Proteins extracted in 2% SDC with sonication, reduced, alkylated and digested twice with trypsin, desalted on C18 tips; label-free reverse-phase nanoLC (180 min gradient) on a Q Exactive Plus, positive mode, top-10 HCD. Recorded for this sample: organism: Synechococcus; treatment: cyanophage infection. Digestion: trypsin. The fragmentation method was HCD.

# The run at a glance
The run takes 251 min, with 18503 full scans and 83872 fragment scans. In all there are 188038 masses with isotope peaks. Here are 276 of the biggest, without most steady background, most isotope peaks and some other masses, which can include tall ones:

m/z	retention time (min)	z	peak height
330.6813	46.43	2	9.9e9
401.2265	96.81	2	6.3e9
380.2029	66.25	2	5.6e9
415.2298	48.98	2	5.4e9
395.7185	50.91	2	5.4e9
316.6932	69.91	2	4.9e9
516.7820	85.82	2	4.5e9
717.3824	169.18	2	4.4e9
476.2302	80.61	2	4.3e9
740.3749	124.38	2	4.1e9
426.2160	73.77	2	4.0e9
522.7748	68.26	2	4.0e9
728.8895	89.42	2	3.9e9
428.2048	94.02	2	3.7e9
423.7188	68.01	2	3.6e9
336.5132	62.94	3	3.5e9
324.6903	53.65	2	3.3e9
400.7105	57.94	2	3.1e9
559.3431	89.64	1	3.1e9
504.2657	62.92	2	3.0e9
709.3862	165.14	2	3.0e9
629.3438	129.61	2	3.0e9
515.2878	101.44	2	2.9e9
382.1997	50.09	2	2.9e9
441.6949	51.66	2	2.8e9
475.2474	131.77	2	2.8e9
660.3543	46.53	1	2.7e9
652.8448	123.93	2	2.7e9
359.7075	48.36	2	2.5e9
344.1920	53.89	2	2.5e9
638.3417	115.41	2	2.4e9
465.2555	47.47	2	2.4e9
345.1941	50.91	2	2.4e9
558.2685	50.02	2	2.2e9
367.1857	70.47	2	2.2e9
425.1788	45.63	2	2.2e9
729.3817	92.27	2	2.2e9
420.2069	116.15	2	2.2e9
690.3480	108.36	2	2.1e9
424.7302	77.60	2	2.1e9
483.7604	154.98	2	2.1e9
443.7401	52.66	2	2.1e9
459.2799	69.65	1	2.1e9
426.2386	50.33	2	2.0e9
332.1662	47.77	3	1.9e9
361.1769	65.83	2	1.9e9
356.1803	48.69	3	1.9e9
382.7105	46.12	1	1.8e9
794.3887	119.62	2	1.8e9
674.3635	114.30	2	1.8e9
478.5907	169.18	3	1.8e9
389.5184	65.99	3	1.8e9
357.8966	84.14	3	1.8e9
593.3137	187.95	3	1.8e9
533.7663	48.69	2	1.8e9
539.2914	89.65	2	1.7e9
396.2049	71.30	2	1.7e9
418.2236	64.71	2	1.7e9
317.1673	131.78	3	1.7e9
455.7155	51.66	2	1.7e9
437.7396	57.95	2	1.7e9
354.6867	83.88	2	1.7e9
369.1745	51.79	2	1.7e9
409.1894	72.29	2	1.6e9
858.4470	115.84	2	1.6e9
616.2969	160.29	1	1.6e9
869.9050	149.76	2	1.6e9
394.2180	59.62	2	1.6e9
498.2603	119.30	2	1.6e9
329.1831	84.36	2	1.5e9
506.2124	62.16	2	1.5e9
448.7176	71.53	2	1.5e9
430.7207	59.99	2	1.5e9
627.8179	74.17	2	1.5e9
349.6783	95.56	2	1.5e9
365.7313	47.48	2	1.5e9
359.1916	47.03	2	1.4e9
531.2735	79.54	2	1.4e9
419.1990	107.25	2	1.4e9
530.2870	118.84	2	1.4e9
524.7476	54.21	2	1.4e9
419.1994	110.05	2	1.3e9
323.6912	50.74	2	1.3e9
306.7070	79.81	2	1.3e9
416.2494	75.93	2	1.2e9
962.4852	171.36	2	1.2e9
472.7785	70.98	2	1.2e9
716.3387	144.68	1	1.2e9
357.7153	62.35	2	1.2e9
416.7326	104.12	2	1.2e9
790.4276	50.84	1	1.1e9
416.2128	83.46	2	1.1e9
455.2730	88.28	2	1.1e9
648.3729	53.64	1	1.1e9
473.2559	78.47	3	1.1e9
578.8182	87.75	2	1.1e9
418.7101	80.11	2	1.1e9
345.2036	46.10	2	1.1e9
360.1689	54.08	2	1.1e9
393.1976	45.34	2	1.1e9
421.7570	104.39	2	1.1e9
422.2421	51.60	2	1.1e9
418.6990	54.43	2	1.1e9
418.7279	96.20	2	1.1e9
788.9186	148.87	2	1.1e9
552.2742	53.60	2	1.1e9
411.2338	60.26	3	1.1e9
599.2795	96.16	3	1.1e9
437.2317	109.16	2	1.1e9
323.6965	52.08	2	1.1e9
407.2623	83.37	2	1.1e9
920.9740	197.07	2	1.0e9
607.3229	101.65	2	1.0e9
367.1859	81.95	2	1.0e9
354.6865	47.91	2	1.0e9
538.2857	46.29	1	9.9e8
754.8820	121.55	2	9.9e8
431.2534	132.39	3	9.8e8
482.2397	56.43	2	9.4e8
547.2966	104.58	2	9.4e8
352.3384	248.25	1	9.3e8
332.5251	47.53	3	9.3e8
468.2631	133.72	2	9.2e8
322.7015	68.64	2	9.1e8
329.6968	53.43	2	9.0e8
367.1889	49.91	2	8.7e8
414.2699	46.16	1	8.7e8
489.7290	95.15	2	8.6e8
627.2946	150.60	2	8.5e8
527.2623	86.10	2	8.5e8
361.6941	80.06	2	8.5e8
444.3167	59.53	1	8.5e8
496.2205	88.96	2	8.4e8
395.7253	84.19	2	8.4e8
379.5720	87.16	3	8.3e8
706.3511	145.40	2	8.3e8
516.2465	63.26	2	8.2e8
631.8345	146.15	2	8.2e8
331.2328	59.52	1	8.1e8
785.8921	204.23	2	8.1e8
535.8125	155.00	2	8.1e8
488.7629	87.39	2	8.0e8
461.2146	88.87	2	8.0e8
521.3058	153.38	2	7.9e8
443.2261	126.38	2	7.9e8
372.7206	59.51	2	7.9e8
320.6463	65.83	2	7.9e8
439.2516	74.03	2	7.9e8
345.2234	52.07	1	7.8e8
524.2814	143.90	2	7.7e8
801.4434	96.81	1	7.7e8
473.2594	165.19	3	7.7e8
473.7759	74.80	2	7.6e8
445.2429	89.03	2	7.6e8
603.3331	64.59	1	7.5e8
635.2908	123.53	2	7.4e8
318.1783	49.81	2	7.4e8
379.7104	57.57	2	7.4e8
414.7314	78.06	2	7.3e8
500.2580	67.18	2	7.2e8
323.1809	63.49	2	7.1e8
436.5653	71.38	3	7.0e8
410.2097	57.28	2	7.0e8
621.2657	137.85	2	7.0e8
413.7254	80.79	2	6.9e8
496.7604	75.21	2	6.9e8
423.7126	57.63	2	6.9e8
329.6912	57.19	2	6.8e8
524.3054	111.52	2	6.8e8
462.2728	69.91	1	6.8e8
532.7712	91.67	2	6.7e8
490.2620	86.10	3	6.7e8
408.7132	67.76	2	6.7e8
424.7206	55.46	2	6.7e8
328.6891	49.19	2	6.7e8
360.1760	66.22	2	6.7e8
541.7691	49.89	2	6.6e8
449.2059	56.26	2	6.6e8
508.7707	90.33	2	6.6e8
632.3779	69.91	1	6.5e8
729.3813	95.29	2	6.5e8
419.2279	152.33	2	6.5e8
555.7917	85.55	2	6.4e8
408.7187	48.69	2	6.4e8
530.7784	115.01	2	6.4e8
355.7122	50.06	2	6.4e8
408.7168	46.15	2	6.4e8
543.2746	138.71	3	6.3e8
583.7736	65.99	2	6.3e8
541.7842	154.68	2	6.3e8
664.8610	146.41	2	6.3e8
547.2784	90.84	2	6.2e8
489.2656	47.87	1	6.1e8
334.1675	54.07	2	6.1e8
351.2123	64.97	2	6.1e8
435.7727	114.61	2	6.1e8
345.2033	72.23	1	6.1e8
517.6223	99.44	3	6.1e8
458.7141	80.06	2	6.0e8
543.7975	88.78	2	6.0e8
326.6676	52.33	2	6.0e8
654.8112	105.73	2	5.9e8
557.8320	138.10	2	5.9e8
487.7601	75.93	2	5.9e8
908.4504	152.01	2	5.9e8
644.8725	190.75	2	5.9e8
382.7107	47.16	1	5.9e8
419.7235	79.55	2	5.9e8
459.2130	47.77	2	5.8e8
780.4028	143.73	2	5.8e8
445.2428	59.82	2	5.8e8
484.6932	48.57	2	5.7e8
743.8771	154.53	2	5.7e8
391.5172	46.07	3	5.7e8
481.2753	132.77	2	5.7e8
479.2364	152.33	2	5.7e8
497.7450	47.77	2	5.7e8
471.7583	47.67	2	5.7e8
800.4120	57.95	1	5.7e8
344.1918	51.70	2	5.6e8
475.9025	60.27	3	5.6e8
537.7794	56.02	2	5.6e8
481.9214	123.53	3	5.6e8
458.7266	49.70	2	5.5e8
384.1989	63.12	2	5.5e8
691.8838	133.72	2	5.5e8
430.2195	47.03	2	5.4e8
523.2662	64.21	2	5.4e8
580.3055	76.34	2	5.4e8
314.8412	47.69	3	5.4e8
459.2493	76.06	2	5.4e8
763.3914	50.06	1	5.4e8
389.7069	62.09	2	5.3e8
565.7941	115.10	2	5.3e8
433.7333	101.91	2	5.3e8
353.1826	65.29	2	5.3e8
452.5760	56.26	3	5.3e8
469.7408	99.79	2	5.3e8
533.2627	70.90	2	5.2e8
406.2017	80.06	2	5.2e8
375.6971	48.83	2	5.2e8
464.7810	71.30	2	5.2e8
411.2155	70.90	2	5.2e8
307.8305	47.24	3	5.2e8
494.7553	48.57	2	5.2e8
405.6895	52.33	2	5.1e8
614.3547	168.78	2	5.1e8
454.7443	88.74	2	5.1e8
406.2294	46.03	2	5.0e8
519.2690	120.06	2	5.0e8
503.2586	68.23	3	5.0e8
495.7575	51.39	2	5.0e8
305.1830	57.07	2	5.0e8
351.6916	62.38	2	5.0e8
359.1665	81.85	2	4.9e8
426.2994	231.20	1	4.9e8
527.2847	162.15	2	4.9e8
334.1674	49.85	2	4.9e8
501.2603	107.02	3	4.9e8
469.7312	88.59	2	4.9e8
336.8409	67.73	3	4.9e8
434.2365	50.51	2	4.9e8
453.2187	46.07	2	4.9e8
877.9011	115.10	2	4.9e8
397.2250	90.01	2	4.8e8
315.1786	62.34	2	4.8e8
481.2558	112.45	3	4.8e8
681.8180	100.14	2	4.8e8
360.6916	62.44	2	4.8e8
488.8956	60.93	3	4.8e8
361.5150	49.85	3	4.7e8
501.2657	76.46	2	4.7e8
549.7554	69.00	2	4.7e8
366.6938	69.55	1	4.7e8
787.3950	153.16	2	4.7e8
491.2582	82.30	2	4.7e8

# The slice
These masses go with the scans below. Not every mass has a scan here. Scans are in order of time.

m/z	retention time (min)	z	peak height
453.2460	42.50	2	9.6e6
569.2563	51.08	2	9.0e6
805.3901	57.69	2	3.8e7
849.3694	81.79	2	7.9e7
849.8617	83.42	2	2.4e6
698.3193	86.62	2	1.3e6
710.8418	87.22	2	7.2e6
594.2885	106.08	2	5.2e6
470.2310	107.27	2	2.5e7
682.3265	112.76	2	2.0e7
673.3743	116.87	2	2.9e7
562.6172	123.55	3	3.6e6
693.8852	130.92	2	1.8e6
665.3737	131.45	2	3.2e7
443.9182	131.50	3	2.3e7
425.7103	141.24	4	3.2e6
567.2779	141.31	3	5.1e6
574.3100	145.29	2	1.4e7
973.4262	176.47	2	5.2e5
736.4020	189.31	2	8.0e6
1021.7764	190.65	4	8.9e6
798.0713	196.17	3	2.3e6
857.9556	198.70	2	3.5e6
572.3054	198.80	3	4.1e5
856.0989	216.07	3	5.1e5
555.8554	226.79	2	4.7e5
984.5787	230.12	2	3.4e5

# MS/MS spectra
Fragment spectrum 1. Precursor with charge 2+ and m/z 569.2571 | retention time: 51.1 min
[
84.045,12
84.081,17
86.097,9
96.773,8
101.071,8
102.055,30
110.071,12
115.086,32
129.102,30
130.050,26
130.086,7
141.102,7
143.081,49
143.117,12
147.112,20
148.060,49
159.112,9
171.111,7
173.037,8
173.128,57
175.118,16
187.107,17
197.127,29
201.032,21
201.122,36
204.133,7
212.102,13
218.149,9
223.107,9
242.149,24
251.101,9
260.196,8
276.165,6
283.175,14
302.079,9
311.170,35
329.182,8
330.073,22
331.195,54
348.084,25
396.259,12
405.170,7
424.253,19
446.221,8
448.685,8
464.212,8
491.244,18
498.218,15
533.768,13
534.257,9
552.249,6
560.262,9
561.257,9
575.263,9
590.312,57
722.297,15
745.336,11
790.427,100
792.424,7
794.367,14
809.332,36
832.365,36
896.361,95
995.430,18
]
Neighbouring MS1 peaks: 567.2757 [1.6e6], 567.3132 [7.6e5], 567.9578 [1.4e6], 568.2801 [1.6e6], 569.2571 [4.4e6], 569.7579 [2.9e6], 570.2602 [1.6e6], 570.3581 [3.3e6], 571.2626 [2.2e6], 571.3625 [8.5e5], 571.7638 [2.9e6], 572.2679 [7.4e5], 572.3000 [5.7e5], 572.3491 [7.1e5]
Leading candidate: AAVSSM(+15.99)EDPSK (99%)
Ion assignments: y1 +K (147.112); y3 +PS (331.195); y4 +D (446.221); y5 +E (575.263); y6 +M(+15.99) (722.297); y7 +S (809.332); y7^2+ (405.170); y8 +S (896.361); y8^2+ (448.685); y9 +V (995.430); y9^2+ (498.218); b2 +AA (143.081); b3 +V (242.149); b4 +S (329.182); y1-H2O (129.102); y1-NH3 (130.086); y7-CH4SO (745.336); y8-CH4SO (832.365); b4-H2O (311.170); a2 (115.086); imm. E-H2O (84.045); imm. K-NH3 (84.081); imm. E (102.055)

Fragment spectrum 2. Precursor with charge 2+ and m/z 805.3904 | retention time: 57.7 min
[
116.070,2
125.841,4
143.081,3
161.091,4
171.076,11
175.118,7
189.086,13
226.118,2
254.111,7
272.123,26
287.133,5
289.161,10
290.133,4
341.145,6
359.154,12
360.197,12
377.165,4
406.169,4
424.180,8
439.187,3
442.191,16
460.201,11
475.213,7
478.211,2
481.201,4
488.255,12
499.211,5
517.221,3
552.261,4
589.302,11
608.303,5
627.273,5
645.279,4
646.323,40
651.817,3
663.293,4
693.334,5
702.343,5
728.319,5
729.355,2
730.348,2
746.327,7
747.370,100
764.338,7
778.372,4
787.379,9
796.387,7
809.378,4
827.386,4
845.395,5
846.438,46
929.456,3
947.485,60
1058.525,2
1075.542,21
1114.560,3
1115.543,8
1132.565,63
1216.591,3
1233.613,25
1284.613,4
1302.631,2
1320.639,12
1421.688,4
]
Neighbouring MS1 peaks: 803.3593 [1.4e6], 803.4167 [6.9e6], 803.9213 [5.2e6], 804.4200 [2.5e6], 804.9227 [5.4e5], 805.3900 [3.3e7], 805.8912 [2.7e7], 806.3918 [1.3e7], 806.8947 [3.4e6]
Leading candidate: STTSTGQTVTGTQANR (99%)
Ion assignments: y1 +R (175.118); y2 +N (289.161); y3 +A (360.197); y4 +Q (488.255); y5 +T (589.302); y6 +G (646.323); y7 +T (747.370); y8 +V (846.438); y9 +T (947.485); y10 +Q (1075.542); y11 +G (1132.565); y12 +T (1233.613); y13 +S (1320.639); y14 +T (1421.688); b2 +ST (189.086); b3 +T (290.133); b4 +S (377.165); b5 +T (478.211); b7 +GQ (663.293); b8 +T (764.338); y7-H2O (729.355); y7-NH3 (730.348); y10-NH3 (1058.525); y11-H2O (1114.560); y11-NH3 (1115.543); y12-NH3 (1216.591); y12-H2O^2+ (608.303); y13-H2O (1302.631); y13-H2O^2+ (651.817); y14-H2O^2+ (702.343); b2-H2O (171.076); b3-H2O (272.123); b4-H2O (359.154); b5-H2O (460.201); b6-H2O (517.221); b7-H2O (645.279); b8-H2O (746.327); b9-H2O (845.395); a2 (161.091); precursor-H2O^2+ (796.387); int. TGQ (287.133)

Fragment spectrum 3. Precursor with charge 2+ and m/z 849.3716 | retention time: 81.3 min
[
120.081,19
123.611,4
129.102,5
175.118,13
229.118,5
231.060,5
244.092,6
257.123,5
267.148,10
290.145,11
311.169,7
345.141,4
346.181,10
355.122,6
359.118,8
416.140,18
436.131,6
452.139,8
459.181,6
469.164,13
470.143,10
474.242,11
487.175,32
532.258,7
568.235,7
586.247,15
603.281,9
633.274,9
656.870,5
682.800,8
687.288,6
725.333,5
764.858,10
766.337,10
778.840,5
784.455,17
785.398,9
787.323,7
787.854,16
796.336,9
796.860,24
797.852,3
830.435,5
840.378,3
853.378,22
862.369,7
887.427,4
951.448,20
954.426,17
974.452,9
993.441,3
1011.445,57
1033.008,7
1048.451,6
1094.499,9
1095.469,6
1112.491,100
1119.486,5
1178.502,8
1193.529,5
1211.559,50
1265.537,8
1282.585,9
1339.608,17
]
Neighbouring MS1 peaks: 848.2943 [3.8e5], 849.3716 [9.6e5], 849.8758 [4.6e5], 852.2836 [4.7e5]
Leading candidate: DDQGAVTGTSYEQGNR (99%)
Ion assignments: y1 +R (175.118); y3 +GN (346.181); y4 +Q (474.242); y5 +E (603.281); y6 +Y (766.337); y7 +S (853.378); y8 +T (954.426); y9 +G (1011.445); y10 +T (1112.491); y11 +V (1211.559); y12 +A (1282.585); y13 +G (1339.608); b2 +DD (231.060); b3 +Q (359.118); b4 +G (416.140); b5 +A (487.175); b6 +V (586.247); b7 +T (687.288); b11 (1095.469); y9-H2O (993.441); y14-H2O^2+ (725.333); b5-H2O (469.164); b5-NH3 (470.143); b6-H2O (568.235); a5 (459.181); int. DQ (244.092); int. QGA (257.123)

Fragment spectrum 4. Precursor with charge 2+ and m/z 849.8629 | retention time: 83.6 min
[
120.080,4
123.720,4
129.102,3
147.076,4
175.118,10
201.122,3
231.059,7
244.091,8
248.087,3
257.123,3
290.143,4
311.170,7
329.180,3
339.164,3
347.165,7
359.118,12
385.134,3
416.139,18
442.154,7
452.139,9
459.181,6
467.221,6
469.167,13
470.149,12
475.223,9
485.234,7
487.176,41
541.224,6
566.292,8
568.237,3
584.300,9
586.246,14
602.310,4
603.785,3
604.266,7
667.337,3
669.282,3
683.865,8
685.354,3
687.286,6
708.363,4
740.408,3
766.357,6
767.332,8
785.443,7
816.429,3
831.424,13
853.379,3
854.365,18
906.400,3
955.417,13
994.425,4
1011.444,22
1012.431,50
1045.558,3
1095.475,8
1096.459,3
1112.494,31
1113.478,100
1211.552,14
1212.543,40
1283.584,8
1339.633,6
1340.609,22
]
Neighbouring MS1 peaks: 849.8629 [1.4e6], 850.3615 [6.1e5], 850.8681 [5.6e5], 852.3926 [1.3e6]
Against scan 3, this peptide measures about 0.98 Da heavier. Recurring here: that scan's b2, b3, b4, b5, b6, b7 and y1. Shifted by that mass: scan 3's y3 to 347.165, y4 to 475.223, y5 to 604.266, y6 to 767.332, y7 to 854.365.
Leading candidate: DDQGAVTGTSYEQGN(+0.98)R (99%)
Ion assignments: y1 +R (175.118); y2 +N(+0.98) (290.143); y3 +G (347.165); y4 +Q (475.223); y5 +E (604.266); y6 +Y (767.332); y7 +S (854.365); y8 +T (955.417); y9 +G (1012.431); y10 +T (1113.478); y11 +V (1212.543); y12 +A (1283.584); y13 +G (1340.609); b2 +DD (231.059); b3 +Q (359.118); b4 +G (416.139); b5 +A (487.176); b6 +V (586.246); b7 +T (687.286); y9-H2O (994.425); y10-NH3 (1096.459); b5-H2O (469.167); b5-NH3 (470.149); b6-H2O (568.237); b7-H2O (669.282); a5 (459.181); int. VT (201.122); int. DQ (244.091); int. QGA (257.123); int. GAVT (329.180)

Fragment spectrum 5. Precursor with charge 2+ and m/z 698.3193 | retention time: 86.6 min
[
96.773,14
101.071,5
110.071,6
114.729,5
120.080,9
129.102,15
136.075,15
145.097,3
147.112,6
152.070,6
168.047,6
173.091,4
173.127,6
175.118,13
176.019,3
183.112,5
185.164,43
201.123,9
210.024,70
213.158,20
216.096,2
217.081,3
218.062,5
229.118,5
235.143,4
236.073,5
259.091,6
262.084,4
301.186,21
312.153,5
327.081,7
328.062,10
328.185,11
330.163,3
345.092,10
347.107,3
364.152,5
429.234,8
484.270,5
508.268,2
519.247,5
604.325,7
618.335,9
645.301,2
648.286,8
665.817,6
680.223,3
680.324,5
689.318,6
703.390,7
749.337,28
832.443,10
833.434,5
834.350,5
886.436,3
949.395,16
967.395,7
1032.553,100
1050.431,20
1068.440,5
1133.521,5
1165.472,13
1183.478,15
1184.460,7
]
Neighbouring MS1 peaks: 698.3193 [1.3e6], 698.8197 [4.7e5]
Leading candidate: VIDTW(+31.99)TETNER (90%)
Ion assignments: y1 +R (175.118); y4 +TNE (519.247); y5 +E (648.286); y6 +T (749.337); y7 +W(+31.99) (967.395); y8 +T (1068.440); y9 +D (1183.478); b2 +VI (213.158); b3 +D (328.185); b4 +T (429.234); y7-H2O (949.395); y8-H2O (1050.431); y9-H2O (1165.472); a2 (185.164); precursor-H2O^2+ (689.318); int. IDT-H2O (312.153); int. IDT (330.163)

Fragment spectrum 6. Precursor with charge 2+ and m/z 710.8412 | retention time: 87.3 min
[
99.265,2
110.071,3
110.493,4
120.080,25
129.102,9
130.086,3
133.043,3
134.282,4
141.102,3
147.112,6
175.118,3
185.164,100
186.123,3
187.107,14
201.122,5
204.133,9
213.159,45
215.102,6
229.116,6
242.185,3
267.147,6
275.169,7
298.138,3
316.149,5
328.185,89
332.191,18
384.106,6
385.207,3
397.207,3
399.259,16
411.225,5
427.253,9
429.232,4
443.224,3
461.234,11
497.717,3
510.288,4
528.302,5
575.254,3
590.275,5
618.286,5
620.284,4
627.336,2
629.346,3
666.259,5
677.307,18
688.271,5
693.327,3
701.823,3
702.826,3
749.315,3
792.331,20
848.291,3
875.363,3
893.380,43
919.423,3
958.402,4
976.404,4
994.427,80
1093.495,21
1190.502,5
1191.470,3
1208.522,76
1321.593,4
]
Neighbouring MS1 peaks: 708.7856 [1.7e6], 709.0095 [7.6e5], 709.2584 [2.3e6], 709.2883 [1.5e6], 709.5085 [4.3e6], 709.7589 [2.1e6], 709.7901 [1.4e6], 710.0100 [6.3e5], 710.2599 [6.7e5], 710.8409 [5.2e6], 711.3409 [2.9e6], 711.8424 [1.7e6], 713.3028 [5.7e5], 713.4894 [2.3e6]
Leading candidate: VIDTWTE(+57.02)TNER (25%); else VIDTWTETNE(+57.02)R (20%)
Positional isomers that this scan does not fully resolve.
Ion assignments for the leading candidate: y1 +R (175.118); y8 (1093.495); y9 +D (1208.522); y10 +I (1321.593); b2 +VI (213.159); b3 +D (328.185); b4 +T (429.232); y9-H2O (1190.502); b4-H2O (411.225); a2 (185.164); precursor-H2O^2+ (701.823); int. ID-CO (201.122); int. ID (229.116)

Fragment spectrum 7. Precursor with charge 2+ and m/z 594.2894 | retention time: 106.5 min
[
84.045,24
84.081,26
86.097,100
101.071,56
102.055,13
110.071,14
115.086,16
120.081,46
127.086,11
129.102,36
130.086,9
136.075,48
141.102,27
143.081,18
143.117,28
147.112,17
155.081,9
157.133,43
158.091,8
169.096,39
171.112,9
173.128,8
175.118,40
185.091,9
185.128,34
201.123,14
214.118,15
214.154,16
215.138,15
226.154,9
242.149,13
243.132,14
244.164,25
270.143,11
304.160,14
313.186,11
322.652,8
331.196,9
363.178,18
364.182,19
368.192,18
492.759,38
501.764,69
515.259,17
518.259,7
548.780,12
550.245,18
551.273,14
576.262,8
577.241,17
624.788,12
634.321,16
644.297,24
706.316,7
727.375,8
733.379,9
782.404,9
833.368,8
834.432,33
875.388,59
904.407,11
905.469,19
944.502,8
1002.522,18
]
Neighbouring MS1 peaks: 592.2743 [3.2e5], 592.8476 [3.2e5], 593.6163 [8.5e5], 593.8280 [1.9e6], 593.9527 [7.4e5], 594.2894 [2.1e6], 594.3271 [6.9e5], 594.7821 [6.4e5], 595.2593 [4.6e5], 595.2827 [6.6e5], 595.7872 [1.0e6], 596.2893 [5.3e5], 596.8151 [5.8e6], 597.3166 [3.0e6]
Leading candidate: ALQPMEVDER (98%)
Ion assignments: y1 +R (175.118); y2 +E (304.160); y4 +VD (518.259); y7 +PME (875.388); b2 +AL (185.128); b3 +Q (313.186); y1-NH3 (158.091); a2 (157.133); imm. E-H2O (84.045); imm. L/I (86.097); imm. Q (101.071); imm. E (102.055)

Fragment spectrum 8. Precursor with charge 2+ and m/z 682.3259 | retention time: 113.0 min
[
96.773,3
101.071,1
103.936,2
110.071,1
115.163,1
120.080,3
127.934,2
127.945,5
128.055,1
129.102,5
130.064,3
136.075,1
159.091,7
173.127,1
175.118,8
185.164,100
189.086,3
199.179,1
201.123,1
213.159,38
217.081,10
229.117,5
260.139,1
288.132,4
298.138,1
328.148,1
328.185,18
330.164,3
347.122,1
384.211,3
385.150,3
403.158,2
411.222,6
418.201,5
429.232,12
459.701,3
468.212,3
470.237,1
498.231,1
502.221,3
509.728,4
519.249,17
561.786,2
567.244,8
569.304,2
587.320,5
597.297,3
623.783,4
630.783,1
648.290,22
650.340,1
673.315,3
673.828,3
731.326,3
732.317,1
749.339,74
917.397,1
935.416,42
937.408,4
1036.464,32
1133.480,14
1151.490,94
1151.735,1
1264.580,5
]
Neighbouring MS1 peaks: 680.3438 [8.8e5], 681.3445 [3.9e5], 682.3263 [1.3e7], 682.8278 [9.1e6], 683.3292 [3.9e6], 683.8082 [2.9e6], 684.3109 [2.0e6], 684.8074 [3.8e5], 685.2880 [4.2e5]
Against scan 5, the neutral mass is about 31.99 Da lighter. Shared peaks include that scan's b2, b3, b4, y1, y4, y5 and y6. Moved by the same mass: scan 5's y7 to 935.416, y8 to 1036.464, y9 to 1151.490.
Leading candidate: VIDTWTETNER (99%)
Ion assignments: y1 +R (175.118); y3 +NE (418.201); y4 +T (519.249); y5 +E (648.290); y6 +T (749.339); y7 +W (935.416); y7^2+ (468.212); y8 +T (1036.464); y9 +D (1151.490); y10 +I (1264.580); b2 +VI (213.159); b3 +D (328.185); b4 +T (429.232); y4-NH3 (502.221); y6-H2O (731.326); y6-NH3 (732.317); y7-NH3^2+ (459.701); y8-H2O^2+ (509.728); y9-H2O (1133.480); y9-H2O^2+ (567.244); y10-H2O^2+ (623.783); b4-H2O (411.222); b5-H2O (597.297); a2 (185.164); precursor-H2O^2+ (673.315); int. DT-CO (189.086); int. ID-CO (201.123); int. DT (217.081); int. ID (229.117); int. TW-CO (260.139); int. TW (288.132); int. IDT (330.164); int. DTW-H2O (385.150); int. DTW (403.158); imm. W (159.091)

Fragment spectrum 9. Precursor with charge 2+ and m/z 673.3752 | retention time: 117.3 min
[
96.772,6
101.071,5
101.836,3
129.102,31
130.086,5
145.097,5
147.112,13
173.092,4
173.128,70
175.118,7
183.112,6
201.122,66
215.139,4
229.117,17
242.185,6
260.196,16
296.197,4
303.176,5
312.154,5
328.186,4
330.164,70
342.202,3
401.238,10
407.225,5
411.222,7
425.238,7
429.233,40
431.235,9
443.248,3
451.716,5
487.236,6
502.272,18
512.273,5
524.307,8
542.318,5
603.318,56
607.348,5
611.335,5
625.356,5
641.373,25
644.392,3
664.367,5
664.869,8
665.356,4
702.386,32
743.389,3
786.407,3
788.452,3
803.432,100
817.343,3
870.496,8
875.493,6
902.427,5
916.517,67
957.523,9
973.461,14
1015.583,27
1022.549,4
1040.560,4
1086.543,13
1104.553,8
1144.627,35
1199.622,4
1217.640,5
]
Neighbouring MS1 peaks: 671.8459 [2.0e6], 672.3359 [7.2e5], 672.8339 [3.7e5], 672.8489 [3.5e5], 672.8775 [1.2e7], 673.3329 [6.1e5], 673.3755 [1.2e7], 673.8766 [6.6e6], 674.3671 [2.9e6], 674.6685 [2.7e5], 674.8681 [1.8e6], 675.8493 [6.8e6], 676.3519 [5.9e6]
Leading candidate: KLM(+15.99)SPEAEAILK (90%)
Ion assignments: y1 +K (147.112); y2 +L (260.196); y6 (644.392); y8 +PE (870.496); y9 +S (957.523); y10 +M(+15.99) (1104.553); y11 +L (1217.640); b2 +KL (242.185); b8 (902.427); b8^2+ (451.716); b9 +A (973.461); b9^2+ (487.236); b10 +I (1086.543); b11 +L (1199.622); y1-H2O (129.102); y1-NH3 (130.086); y10-CH4SO (1040.560); b10-CH4SO (1022.549); precursor-CH4SO^2+ (641.373); precursor-H2O^2+ (664.367)

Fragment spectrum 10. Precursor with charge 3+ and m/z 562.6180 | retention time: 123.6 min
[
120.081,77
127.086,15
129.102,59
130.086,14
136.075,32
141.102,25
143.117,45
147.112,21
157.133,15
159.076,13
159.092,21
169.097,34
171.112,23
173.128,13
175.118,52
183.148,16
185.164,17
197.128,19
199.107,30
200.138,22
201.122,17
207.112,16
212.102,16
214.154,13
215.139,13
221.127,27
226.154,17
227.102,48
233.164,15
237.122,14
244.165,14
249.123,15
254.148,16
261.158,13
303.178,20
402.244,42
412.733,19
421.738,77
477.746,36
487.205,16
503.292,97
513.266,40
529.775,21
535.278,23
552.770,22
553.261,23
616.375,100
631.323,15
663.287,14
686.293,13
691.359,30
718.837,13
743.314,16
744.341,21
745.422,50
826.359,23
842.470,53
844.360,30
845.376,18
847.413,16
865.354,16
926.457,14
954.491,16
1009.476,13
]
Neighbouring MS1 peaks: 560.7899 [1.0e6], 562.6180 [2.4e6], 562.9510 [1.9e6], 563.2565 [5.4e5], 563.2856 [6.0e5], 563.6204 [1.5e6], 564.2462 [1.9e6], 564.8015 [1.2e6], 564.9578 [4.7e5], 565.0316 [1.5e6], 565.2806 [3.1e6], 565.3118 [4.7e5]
Leading candidate: WYHQAGTPELTVQR (99%)
Ion assignments: y1 +R (175.118); y2 +Q (303.178); y3 +V (402.244); y4 +T (503.292); y5 +L (616.375); y6 +E (745.422); y7 +P (842.470); y7^2+ (421.738); b3 +WYH (487.205); b5 +QA (686.293); b6 +G (743.314); b7 +T (844.360); y7-H2O^2+ (412.733); b7-H2O (826.359); imm. Y (136.075); imm. W (159.092)

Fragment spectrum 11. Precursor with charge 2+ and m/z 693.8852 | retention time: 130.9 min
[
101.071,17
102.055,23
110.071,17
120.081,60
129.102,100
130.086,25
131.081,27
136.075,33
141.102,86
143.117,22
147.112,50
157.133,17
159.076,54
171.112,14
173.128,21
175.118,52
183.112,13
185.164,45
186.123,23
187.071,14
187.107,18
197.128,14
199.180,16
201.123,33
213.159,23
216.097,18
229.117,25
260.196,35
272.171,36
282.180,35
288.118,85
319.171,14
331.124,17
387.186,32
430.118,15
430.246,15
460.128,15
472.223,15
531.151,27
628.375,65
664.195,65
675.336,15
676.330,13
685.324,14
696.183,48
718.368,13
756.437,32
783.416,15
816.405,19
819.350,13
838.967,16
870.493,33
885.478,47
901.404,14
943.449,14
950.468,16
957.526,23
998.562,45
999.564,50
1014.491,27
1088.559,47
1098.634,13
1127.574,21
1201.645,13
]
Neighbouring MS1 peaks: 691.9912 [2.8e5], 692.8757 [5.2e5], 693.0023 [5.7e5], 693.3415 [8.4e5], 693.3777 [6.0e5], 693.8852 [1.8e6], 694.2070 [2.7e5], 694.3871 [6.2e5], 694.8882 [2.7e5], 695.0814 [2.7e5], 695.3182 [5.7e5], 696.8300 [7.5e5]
Relative to scan 9, this peptide measures about 41.02 Da heavier. Recurring here: scan 9's y1, y2, y8 and y9. Shifted by that mass, divided by the ion's charge: that scan's b8 to 943.449, b8^2+ to 472.223, b9 to 1014.491, b10 to 1127.574.
Leading candidate: K(+57.02)LMSPEAEAILK (85%)
Ion assignments: y1 +K (147.112); y2 +L (260.196); y8 (870.493); y9 +S (957.526); y10 +M (1088.559); y11 +L (1201.645); b3 +K(+57.02)LM (430.246); b8 (943.449); b8^2+ (472.223); b9 +A (1014.491); b10 +I (1127.574); y1-H2O (129.102); y1-NH3 (130.086); b2-NH3 (282.180); imm. E (102.055)

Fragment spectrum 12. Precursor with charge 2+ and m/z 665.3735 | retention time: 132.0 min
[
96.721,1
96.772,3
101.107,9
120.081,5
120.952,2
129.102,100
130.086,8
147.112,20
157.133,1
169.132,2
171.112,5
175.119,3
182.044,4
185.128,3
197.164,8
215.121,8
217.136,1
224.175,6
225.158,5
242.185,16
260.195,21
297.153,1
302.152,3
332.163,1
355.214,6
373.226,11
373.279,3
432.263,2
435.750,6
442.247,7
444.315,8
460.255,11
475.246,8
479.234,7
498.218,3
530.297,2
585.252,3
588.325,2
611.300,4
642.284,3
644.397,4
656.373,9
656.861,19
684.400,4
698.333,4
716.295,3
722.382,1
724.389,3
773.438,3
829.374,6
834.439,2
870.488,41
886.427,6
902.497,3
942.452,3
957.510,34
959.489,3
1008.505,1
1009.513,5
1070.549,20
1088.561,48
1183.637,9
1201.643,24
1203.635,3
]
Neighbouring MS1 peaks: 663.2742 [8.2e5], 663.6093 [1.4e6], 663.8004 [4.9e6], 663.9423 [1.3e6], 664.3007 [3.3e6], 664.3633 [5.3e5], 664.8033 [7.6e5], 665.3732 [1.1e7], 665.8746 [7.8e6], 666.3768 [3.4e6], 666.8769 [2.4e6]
Relative to scan 11, this peptide measures about 57.02 Da lighter. The peaks in common include scan 11's y1, y2, y8, y9, y10 and y11. Moved by the same mass: that scan's b3 to 373.226, b8 to 886.427, b10 to 1070.549.
Leading candidate: KLMSPEAEAILK (99%)
Ion assignments: y1 +K (147.112); y2 +L (260.195); y3 +I (373.279); y4 +A (444.315); y6 +AE (644.397); y7 +E (773.438); y8 +P (870.488); y8^2+ (435.750); y9 +S (957.510); y10 +M (1088.561); y11 +L (1201.643); b2 +KL (242.185); b3 +M (373.226); b4 +S (460.255); b8 (886.427); b9^2+ +A (479.234); b10 +I (1070.549); b11 +L (1183.637); y1-H2O (129.102); y1-NH3 (130.086); b2-H2O (224.175); b2-NH3 (225.158); b3-H2O (355.214); b4-H2O (442.247); a1 (101.107); a4 (432.263); precursor-H2O^2+ (656.373); precursor-NH3^2+ (656.861); int. AI-CO (157.133); int. AI (185.128); int. LMS (332.163); int. PEAEA (498.218); int. PEAEAI (611.300)

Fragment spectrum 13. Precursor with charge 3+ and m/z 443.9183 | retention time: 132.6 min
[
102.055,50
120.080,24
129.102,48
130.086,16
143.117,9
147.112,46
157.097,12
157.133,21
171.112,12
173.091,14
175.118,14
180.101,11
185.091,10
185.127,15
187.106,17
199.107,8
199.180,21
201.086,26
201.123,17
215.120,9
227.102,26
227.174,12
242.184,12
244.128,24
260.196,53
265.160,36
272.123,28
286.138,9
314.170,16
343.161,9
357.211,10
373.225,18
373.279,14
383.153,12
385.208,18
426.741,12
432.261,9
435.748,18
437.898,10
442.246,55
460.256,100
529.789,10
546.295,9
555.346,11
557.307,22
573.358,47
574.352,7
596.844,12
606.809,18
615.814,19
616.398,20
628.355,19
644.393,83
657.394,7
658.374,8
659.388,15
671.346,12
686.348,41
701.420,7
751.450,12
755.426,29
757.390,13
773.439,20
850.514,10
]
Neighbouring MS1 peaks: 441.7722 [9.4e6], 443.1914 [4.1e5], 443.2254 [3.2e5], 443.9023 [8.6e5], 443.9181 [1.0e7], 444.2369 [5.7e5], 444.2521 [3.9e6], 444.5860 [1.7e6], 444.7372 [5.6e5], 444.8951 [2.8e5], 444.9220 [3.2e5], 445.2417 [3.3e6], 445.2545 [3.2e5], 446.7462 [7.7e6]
The same neutral mass as scan 12, in a different charge state. Shared peaks include scan 12's b3, b4, y1, y2, y3, y6, y7 and y8^2+.
Leading candidate: KLMSPEAEAILK (99%)
Ion assignments: y1 +K (147.112); y2 +L (260.196); y3 +I (373.279); y5 +EA (573.358); y6 +A (644.393); y7 +E (773.439); y8^2+ +P (435.748); b2 +KL (242.184); b3 +M (373.225); b4 +S (460.256); b5 +P (557.307); b6 +E (686.348); b7 +A (757.390); y1-H2O (129.102); y1-NH3 (130.086); y5-H2O (555.346); y7-H2O (755.426); y8-H2O^2+ (426.741); b4-H2O (442.246); a4 (432.261); int. SP-CO (157.097); int. AI-CO (157.133); int. EA-CO (173.091); int. SP (185.091); int. AI (185.127); int. PE-CO (199.107); int. IL-CO (199.180); int. EA (201.086); int. PE (227.102); int. IL (227.174); int. AEA (272.123); int. EAI (314.170); int. AEAI (385.208); imm. E (102.055)

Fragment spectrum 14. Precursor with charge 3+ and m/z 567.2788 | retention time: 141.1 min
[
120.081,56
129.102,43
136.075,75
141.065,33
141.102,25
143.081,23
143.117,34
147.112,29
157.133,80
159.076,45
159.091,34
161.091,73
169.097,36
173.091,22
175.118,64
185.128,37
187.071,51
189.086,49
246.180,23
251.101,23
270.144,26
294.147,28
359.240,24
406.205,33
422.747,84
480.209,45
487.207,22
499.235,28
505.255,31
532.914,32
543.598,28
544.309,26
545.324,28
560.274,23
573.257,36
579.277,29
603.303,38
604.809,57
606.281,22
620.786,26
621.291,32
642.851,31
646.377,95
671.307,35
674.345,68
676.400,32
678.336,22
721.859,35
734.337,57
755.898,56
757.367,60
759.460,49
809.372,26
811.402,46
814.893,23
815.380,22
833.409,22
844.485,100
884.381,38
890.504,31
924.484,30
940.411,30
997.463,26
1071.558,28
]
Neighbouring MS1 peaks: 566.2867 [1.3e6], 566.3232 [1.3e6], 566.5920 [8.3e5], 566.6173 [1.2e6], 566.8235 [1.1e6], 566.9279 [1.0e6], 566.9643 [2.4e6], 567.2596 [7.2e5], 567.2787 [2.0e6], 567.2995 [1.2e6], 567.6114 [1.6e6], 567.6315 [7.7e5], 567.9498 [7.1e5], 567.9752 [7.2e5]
Leading candidate: ADASFHFIHAEDIAR (99%)
Ion assignments: y1 +R (175.118); y3 +IA (359.240); y5 +ED (603.303); y6 +A (674.345); y7 +H (811.402); y7^2+ (406.205); y8 +I (924.484); y9 +F (1071.558); y10^2+ +H (604.809); y11^2+ +F (678.336); y12^2+ +S (721.859); y13^2+ +A (757.367); y13^3+ (505.255); y14^2+ +D (814.893); y14^3+ (543.598); b2 +AD (187.071); a2 (159.076); imm. F (120.081)
Probably co-isolated: TSPEHASVMITEAVVK/3 at m/z 566.96, with y1 (147.112); b2 (189.086); y2 (246.180); y5 (545.324); y6 (646.377); y7 (759.460); b8 (809.372); y8 (890.504); b9 (940.411)

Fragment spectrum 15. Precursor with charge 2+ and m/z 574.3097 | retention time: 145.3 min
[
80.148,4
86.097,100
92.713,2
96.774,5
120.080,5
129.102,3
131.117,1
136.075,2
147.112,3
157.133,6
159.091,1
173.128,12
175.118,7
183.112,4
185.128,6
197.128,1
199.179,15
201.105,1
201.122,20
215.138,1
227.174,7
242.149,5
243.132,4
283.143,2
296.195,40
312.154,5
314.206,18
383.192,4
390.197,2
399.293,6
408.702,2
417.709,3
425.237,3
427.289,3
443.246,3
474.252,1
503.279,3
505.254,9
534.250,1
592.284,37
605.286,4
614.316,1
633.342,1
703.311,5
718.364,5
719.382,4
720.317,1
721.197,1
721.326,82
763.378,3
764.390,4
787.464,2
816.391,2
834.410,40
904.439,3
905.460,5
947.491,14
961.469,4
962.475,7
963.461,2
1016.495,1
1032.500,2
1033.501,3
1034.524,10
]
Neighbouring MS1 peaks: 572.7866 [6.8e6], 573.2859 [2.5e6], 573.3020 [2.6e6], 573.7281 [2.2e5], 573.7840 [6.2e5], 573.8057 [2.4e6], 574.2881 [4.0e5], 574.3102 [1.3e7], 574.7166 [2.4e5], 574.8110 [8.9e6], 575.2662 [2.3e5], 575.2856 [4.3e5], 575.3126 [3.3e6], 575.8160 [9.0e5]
Leading candidate: LSLIESGC(+57.02)LR (99%)
Ion assignments: y1 +R (175.118); y4 +GC(+57.02)L (505.254); y5 +S (592.284); y6 +E (721.326); y7 +I (834.410); y7^2+ (417.709); y8 +L (947.491); y8^2+ (474.252); y9 +S (1034.524); b2 +LS (201.122); b3 +L (314.206); b4 +I (427.289); y6-H2O (703.311); y7-H2O (816.391); y7-H2O^2+ (408.702); b2-H2O (183.112); b3-H2O (296.195); a2 (173.128); a4 (399.293); int. LI-CO (199.179); int. IE-CO (215.138); int. LI (227.174); int. IE (243.132); int. SLIE (443.246); imm. L/I (86.097)
Probably co-isolated: IAGWLAETER/2 at m/z 573.30, with b2 (185.128); b3 (242.149); y4 (534.250); y5 (605.286); y8 (961.469); y9 (1032.500)

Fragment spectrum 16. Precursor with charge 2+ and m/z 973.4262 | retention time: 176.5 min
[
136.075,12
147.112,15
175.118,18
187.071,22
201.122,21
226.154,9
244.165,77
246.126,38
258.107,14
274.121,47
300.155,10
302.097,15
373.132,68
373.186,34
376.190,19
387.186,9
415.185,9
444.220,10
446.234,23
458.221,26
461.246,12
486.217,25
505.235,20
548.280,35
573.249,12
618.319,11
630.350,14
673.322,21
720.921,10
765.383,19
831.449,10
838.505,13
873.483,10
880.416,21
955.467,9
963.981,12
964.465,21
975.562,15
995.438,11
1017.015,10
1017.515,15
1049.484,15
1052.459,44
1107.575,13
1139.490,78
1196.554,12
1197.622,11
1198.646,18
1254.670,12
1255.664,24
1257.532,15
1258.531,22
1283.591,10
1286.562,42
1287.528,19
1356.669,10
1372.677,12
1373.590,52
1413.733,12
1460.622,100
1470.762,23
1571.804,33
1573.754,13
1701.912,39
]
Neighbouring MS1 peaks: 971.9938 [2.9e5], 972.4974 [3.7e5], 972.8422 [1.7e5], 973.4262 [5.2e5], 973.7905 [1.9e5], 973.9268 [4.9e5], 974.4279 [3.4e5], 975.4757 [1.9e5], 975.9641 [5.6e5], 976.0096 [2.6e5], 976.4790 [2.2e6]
Leading candidate: ADADISSFSGDDFLENSR (99%)
Ion assignments: y1 +R (175.118); y3 +NS (376.190); y4 +E (505.235); y5 +L (618.319); y6 +F (765.383); y7 +D (880.416); y8 +D (995.438); y9 +G (1052.459); y10 +S (1139.490); y11 +F (1286.562); y12 +S (1373.590); y13 +S (1460.622); b2 +AD (187.071); b3 +A (258.107); b4 +D (373.132); b5 +I (486.217); b6 +S (573.249); a5 (458.221); int. ADI (300.155); int. DAD (302.097); int. ADIS (387.186)

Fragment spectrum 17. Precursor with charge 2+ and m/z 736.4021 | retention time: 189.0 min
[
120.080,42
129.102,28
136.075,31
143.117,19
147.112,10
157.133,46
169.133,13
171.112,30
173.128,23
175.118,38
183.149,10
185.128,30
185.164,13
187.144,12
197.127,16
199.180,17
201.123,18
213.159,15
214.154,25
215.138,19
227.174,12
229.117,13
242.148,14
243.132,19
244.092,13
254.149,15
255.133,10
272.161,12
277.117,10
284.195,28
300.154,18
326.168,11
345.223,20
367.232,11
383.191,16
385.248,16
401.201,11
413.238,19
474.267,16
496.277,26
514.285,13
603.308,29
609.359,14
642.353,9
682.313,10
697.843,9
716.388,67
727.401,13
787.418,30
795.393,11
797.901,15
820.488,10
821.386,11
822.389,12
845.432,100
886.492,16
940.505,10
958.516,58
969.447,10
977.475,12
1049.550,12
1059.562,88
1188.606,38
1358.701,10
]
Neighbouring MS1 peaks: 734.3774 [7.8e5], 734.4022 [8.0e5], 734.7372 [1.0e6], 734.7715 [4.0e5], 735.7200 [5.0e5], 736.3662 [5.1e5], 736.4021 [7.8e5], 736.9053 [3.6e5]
Leading candidate: LGLETIELEEGLR (99%)
Ion assignments: y1 +R (175.118); y3 +GL (345.223); y4 +E (474.267); y5 +E (603.308); y6 +L (716.388); y7 +E (845.432); y8 +I (958.516); y9 +T (1059.562); y10 +E (1188.606); y12 +GL (1358.701); b2 +LG (171.112); b3 +L (284.195); b4 +E (413.238); b5 +T (514.285); y8-H2O (940.505); b5-H2O (496.277); b6-H2O (609.359); a2 (143.117); precursor-H2O^2+ (727.401); int. TI-CO (187.144); int. TI-H2O (197.127); int. TI (215.138); int. LE (243.132); int. GLE (300.154); int. GLET (401.201)

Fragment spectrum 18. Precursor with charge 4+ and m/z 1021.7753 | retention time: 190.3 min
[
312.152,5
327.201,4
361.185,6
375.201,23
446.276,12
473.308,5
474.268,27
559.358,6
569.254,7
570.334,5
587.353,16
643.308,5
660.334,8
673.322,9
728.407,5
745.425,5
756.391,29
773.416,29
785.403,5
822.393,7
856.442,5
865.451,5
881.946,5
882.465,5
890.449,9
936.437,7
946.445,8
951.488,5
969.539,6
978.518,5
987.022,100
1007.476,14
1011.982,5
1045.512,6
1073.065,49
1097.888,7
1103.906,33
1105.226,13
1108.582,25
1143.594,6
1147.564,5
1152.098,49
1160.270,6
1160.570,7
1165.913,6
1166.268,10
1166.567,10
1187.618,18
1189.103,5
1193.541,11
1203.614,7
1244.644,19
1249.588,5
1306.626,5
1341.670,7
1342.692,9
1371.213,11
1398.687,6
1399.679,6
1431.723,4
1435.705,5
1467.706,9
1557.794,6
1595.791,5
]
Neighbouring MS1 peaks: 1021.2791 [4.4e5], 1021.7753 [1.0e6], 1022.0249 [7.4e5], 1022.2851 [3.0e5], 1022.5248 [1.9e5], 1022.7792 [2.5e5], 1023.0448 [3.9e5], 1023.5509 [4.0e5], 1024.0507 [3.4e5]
Leading candidate: IFNVLGEPVDEQGPVNASATAP(+15.99)IHRDAPNLTELETKPK (10%); else IFNVLGEPVDEQGPVNASATAPIHRDAP(+15.99)NLTELETKPK (10%); else IFNVLGEPVDEQGPVNASATAPIH(+15.99)RDAPNLTELETKPK (5%)
Positional isomers that this scan does not fully resolve.
Ion assignments for the leading candidate: y4 (473.308); y32^3+ (1147.564); b3 +IFN (375.201); b4 +V (474.268); b5 +L (587.353); b7 +GE (773.416); b9 +PV (969.539); b12 +DEQ (1341.670); b13 +G (1398.687); b5-NH3 (570.334); b7-NH3 (756.391); b27-NH3^2+ (1399.679); a4 (446.276); a5 (559.358); a7 (745.425); int. PVD (312.152); int. NVL (327.201); int. FNV (361.185); int. PVDEQ (569.254)

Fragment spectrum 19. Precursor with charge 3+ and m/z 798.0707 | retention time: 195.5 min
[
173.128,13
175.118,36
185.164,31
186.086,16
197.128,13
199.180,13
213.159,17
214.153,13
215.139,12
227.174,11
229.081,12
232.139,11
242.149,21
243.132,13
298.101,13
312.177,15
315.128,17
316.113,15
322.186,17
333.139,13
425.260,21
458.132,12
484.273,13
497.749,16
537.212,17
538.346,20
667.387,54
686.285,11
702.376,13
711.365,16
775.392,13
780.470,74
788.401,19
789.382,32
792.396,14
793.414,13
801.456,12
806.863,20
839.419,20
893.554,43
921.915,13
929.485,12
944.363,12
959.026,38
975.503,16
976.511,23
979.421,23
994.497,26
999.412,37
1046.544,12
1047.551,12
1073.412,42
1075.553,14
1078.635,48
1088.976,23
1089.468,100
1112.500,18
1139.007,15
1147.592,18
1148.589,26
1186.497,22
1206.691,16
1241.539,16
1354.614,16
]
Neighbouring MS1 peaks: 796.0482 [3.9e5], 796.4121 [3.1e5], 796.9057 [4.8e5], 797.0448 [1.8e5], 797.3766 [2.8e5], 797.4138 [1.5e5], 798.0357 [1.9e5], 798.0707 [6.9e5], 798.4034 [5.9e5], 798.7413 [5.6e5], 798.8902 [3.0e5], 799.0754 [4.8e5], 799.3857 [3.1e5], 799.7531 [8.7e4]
Leading candidate: (+42.01)-GESC(+57.02)PDKQELQGQLIEILHR (99%)
Ion assignments: y1 +R (175.118); y2 +H (312.177); y3 +L (425.260); y4 +I (538.346); y5 +E (667.387); y6 +I (780.470); y7 +L (893.554); y9 +GQ (1078.635); y10 +Q (1206.691); y16^2+ (959.026); b2 +(+42.01)-GE (229.081); b3 +S (316.113); b9 (1073.412); b9^2+ (537.212); b10 +L (1186.497); b14^2+ (806.863); b3-H2O (298.101); b4-H2O (458.132); precursor-NH3^3+ (792.396); int. QG (186.086); int. LI-CO (199.180); int. LQ-CO (214.153); int. EL-CO (215.139); int. LI (227.174); int. LQ (242.149); int. EL (243.132); int. QLIE (484.273); int. PDKQEL (711.365)

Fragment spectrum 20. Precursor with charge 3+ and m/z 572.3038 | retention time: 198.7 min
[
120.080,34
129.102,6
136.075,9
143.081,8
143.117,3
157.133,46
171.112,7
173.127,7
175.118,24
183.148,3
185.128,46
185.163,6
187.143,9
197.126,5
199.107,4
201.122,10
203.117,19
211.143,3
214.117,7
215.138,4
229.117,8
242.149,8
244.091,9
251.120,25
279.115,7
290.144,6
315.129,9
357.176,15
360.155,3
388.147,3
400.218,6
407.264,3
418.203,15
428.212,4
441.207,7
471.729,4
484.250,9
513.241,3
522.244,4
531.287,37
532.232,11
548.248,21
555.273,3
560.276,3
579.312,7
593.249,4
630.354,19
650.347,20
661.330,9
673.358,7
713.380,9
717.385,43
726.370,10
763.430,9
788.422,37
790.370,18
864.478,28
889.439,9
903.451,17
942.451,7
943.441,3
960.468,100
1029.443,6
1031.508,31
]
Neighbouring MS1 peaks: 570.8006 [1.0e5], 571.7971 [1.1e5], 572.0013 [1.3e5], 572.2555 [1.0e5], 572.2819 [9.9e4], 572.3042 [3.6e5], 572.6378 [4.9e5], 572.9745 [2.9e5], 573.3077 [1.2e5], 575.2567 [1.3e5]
Leading candidate: AAAADSLLLVELPM(+15.99)ER (90%)
Ion assignments: y1 +R (175.118); y4 +PM(+15.99)E (548.248); y5 +L (661.330); y6 +E (790.370); y7 +V (889.439); b2 +AA (143.081); b3 +A (214.117); b8 (713.380); y4-CH4SO (484.250); y6-CH4SO (726.370)

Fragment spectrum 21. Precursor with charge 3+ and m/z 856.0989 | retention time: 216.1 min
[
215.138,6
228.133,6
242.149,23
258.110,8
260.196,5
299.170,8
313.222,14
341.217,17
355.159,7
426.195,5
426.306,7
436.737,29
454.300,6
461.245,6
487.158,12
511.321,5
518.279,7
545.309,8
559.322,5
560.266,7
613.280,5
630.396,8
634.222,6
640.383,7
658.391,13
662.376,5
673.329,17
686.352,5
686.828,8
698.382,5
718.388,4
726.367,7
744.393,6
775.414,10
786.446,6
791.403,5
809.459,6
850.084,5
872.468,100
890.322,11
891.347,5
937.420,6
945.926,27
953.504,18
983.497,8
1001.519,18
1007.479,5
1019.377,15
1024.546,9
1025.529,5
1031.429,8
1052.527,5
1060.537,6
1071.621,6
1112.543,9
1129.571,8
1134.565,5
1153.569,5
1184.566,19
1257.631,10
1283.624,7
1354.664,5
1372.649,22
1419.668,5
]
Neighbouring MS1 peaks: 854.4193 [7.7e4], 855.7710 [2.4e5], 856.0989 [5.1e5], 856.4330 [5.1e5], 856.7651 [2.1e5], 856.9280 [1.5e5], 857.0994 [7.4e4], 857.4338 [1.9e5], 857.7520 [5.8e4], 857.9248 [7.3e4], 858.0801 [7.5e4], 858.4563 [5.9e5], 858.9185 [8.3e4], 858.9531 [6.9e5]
Leading candidate: LDM(+15.99)ALLLAPEQ(+0.98)AVC(+57.02)AGSFTTSVVR (70%); else LDM(+15.99)ALLLAPEQAVC(+57.02)AGSFTTSVVR selected as M+1 (20%)
Deamidation and a 13C precursor both add about 1 Da.
Ion assignments for the leading candidate: y6 (662.376); y7 +F (809.459); y9 +GS (953.504); y10 +A (1024.546); y11 +C(+57.02) (1184.566); y12 +V (1283.624); y13 +A (1354.664); y20^2+ (1060.537); b5 (560.266); b7 +LL (786.446); precursor-H2O^3+ (850.084)

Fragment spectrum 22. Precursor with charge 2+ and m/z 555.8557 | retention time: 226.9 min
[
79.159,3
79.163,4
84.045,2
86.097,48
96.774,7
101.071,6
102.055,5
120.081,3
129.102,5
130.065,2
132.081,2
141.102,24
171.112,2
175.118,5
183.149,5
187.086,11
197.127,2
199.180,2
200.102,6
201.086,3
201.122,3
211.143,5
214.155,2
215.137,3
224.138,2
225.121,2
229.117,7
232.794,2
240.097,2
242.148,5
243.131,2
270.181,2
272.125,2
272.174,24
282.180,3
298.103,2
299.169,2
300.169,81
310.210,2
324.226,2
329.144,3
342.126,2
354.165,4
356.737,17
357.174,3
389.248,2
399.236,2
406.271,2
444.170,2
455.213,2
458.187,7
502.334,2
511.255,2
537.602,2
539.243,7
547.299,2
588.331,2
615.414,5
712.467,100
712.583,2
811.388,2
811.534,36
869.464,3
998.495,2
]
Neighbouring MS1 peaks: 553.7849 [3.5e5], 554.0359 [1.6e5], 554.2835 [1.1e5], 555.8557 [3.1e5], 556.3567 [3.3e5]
Leading candidate: LWVPLLLTR (99%)
Ion assignments: y1 +R (175.118); y3 +LT (389.248); y4 +L (502.334); y5 +L (615.414); y6 +P (712.467); y6^2+ (356.737); y7 +V (811.534); y7^2+ (406.271); b2 +LW (300.169); b3 +V (399.236); a2 (272.174); int. PL-CO (183.149); int. VP (197.127); int. PL (211.143); int. LT (215.137); int. VPL (310.210); int. PLL (324.226); imm. L/I (86.097)

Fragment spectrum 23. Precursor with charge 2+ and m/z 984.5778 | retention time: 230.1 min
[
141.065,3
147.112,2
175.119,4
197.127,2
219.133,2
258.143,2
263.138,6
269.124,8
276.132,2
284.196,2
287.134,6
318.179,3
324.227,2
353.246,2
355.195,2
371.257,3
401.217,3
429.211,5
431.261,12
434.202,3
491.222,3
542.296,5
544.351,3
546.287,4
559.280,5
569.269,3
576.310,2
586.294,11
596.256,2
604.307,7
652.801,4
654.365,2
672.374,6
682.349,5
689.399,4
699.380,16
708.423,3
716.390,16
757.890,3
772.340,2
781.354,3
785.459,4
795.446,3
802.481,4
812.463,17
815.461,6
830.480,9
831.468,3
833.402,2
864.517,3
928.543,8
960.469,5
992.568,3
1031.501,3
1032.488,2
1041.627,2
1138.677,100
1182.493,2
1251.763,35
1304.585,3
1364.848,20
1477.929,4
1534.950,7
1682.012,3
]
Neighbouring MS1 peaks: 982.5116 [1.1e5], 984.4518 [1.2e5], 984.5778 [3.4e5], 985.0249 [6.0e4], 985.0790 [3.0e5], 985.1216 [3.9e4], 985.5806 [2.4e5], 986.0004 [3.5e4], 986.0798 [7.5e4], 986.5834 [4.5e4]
Leading candidate: GTQFGLLLPILVGLDGVQK (99%)
Ion assignments: y1 +K (147.112); y4 +GVQ (431.261); y5 +D (546.287); y7 +GL (716.390); y8 +V (815.461); y9 +L (928.543); y10 +I (1041.627); y11 +P (1138.677); y12 +L (1251.763); y13 +L (1364.848); y14 +L (1477.929); y15 +G (1534.950); y16 +F (1682.012); b3 +GTQ (287.134); b4 +F (434.202); b5 +G (491.222); b6 +L (604.307); b8 +LL (830.480); y2-NH3 (258.143); b2-H2O (141.065); b3-H2O (269.124); b6-H2O (586.294); b7-H2O (699.380); b8-H2O (812.463); a6 (576.310); a8 (802.481); int. QF (276.132); int. GLL (284.196); int. FGL (318.179); int. LLP (324.227)

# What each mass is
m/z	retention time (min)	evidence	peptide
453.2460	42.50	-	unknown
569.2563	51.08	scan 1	AAVSSM(+15.99)EDPSK
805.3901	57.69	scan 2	STTSTGQTVTGTQANR
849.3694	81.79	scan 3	DDQGAVTGTSYEQGNR
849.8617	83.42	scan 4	DDQGAVTGTSYEQGN(+0.98)R
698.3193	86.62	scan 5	VIDTW(+31.99)TETNER
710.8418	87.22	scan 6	VIDTWTE(+57.02)TNER (only a guess)
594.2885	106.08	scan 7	ALQPMEVDER
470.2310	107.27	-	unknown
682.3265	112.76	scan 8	VIDTWTETNER
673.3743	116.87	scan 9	KLM(+15.99)SPEAEAILK
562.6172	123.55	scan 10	WYHQAGTPELTVQR
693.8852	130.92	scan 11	K(+57.02)LMSPEAEAILK
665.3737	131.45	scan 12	KLMSPEAEAILK
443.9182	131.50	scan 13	KLMSPEAEAILK
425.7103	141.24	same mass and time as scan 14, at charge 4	ADASFHFIHAEDIAR
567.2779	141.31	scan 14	ADASFHFIHAEDIAR
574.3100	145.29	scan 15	LSLIESGC(+57.02)LR
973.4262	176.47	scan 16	ADADISSFSGDDFLENSR
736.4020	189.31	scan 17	LGLETIELEEGLR
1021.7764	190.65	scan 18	IFNVLGEPVDEQGPVNASATAP(+15.99)IHRDAPNLTELETKPK (only a guess)
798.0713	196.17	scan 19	(+42.01)-GESC(+57.02)PDKQELQGQLIEILHR
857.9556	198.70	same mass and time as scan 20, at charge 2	AAAADSLLLVELPM(+15.99)ER
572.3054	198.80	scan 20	AAAADSLLLVELPM(+15.99)ER
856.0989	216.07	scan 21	LDM(+15.99)ALLLAPEQ(+0.98)AVC(+57.02)AGSFTTSVVR (uncertain)
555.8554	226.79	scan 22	LWVPLLLTR
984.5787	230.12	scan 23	GTQFGLLLPILVGLDGVQK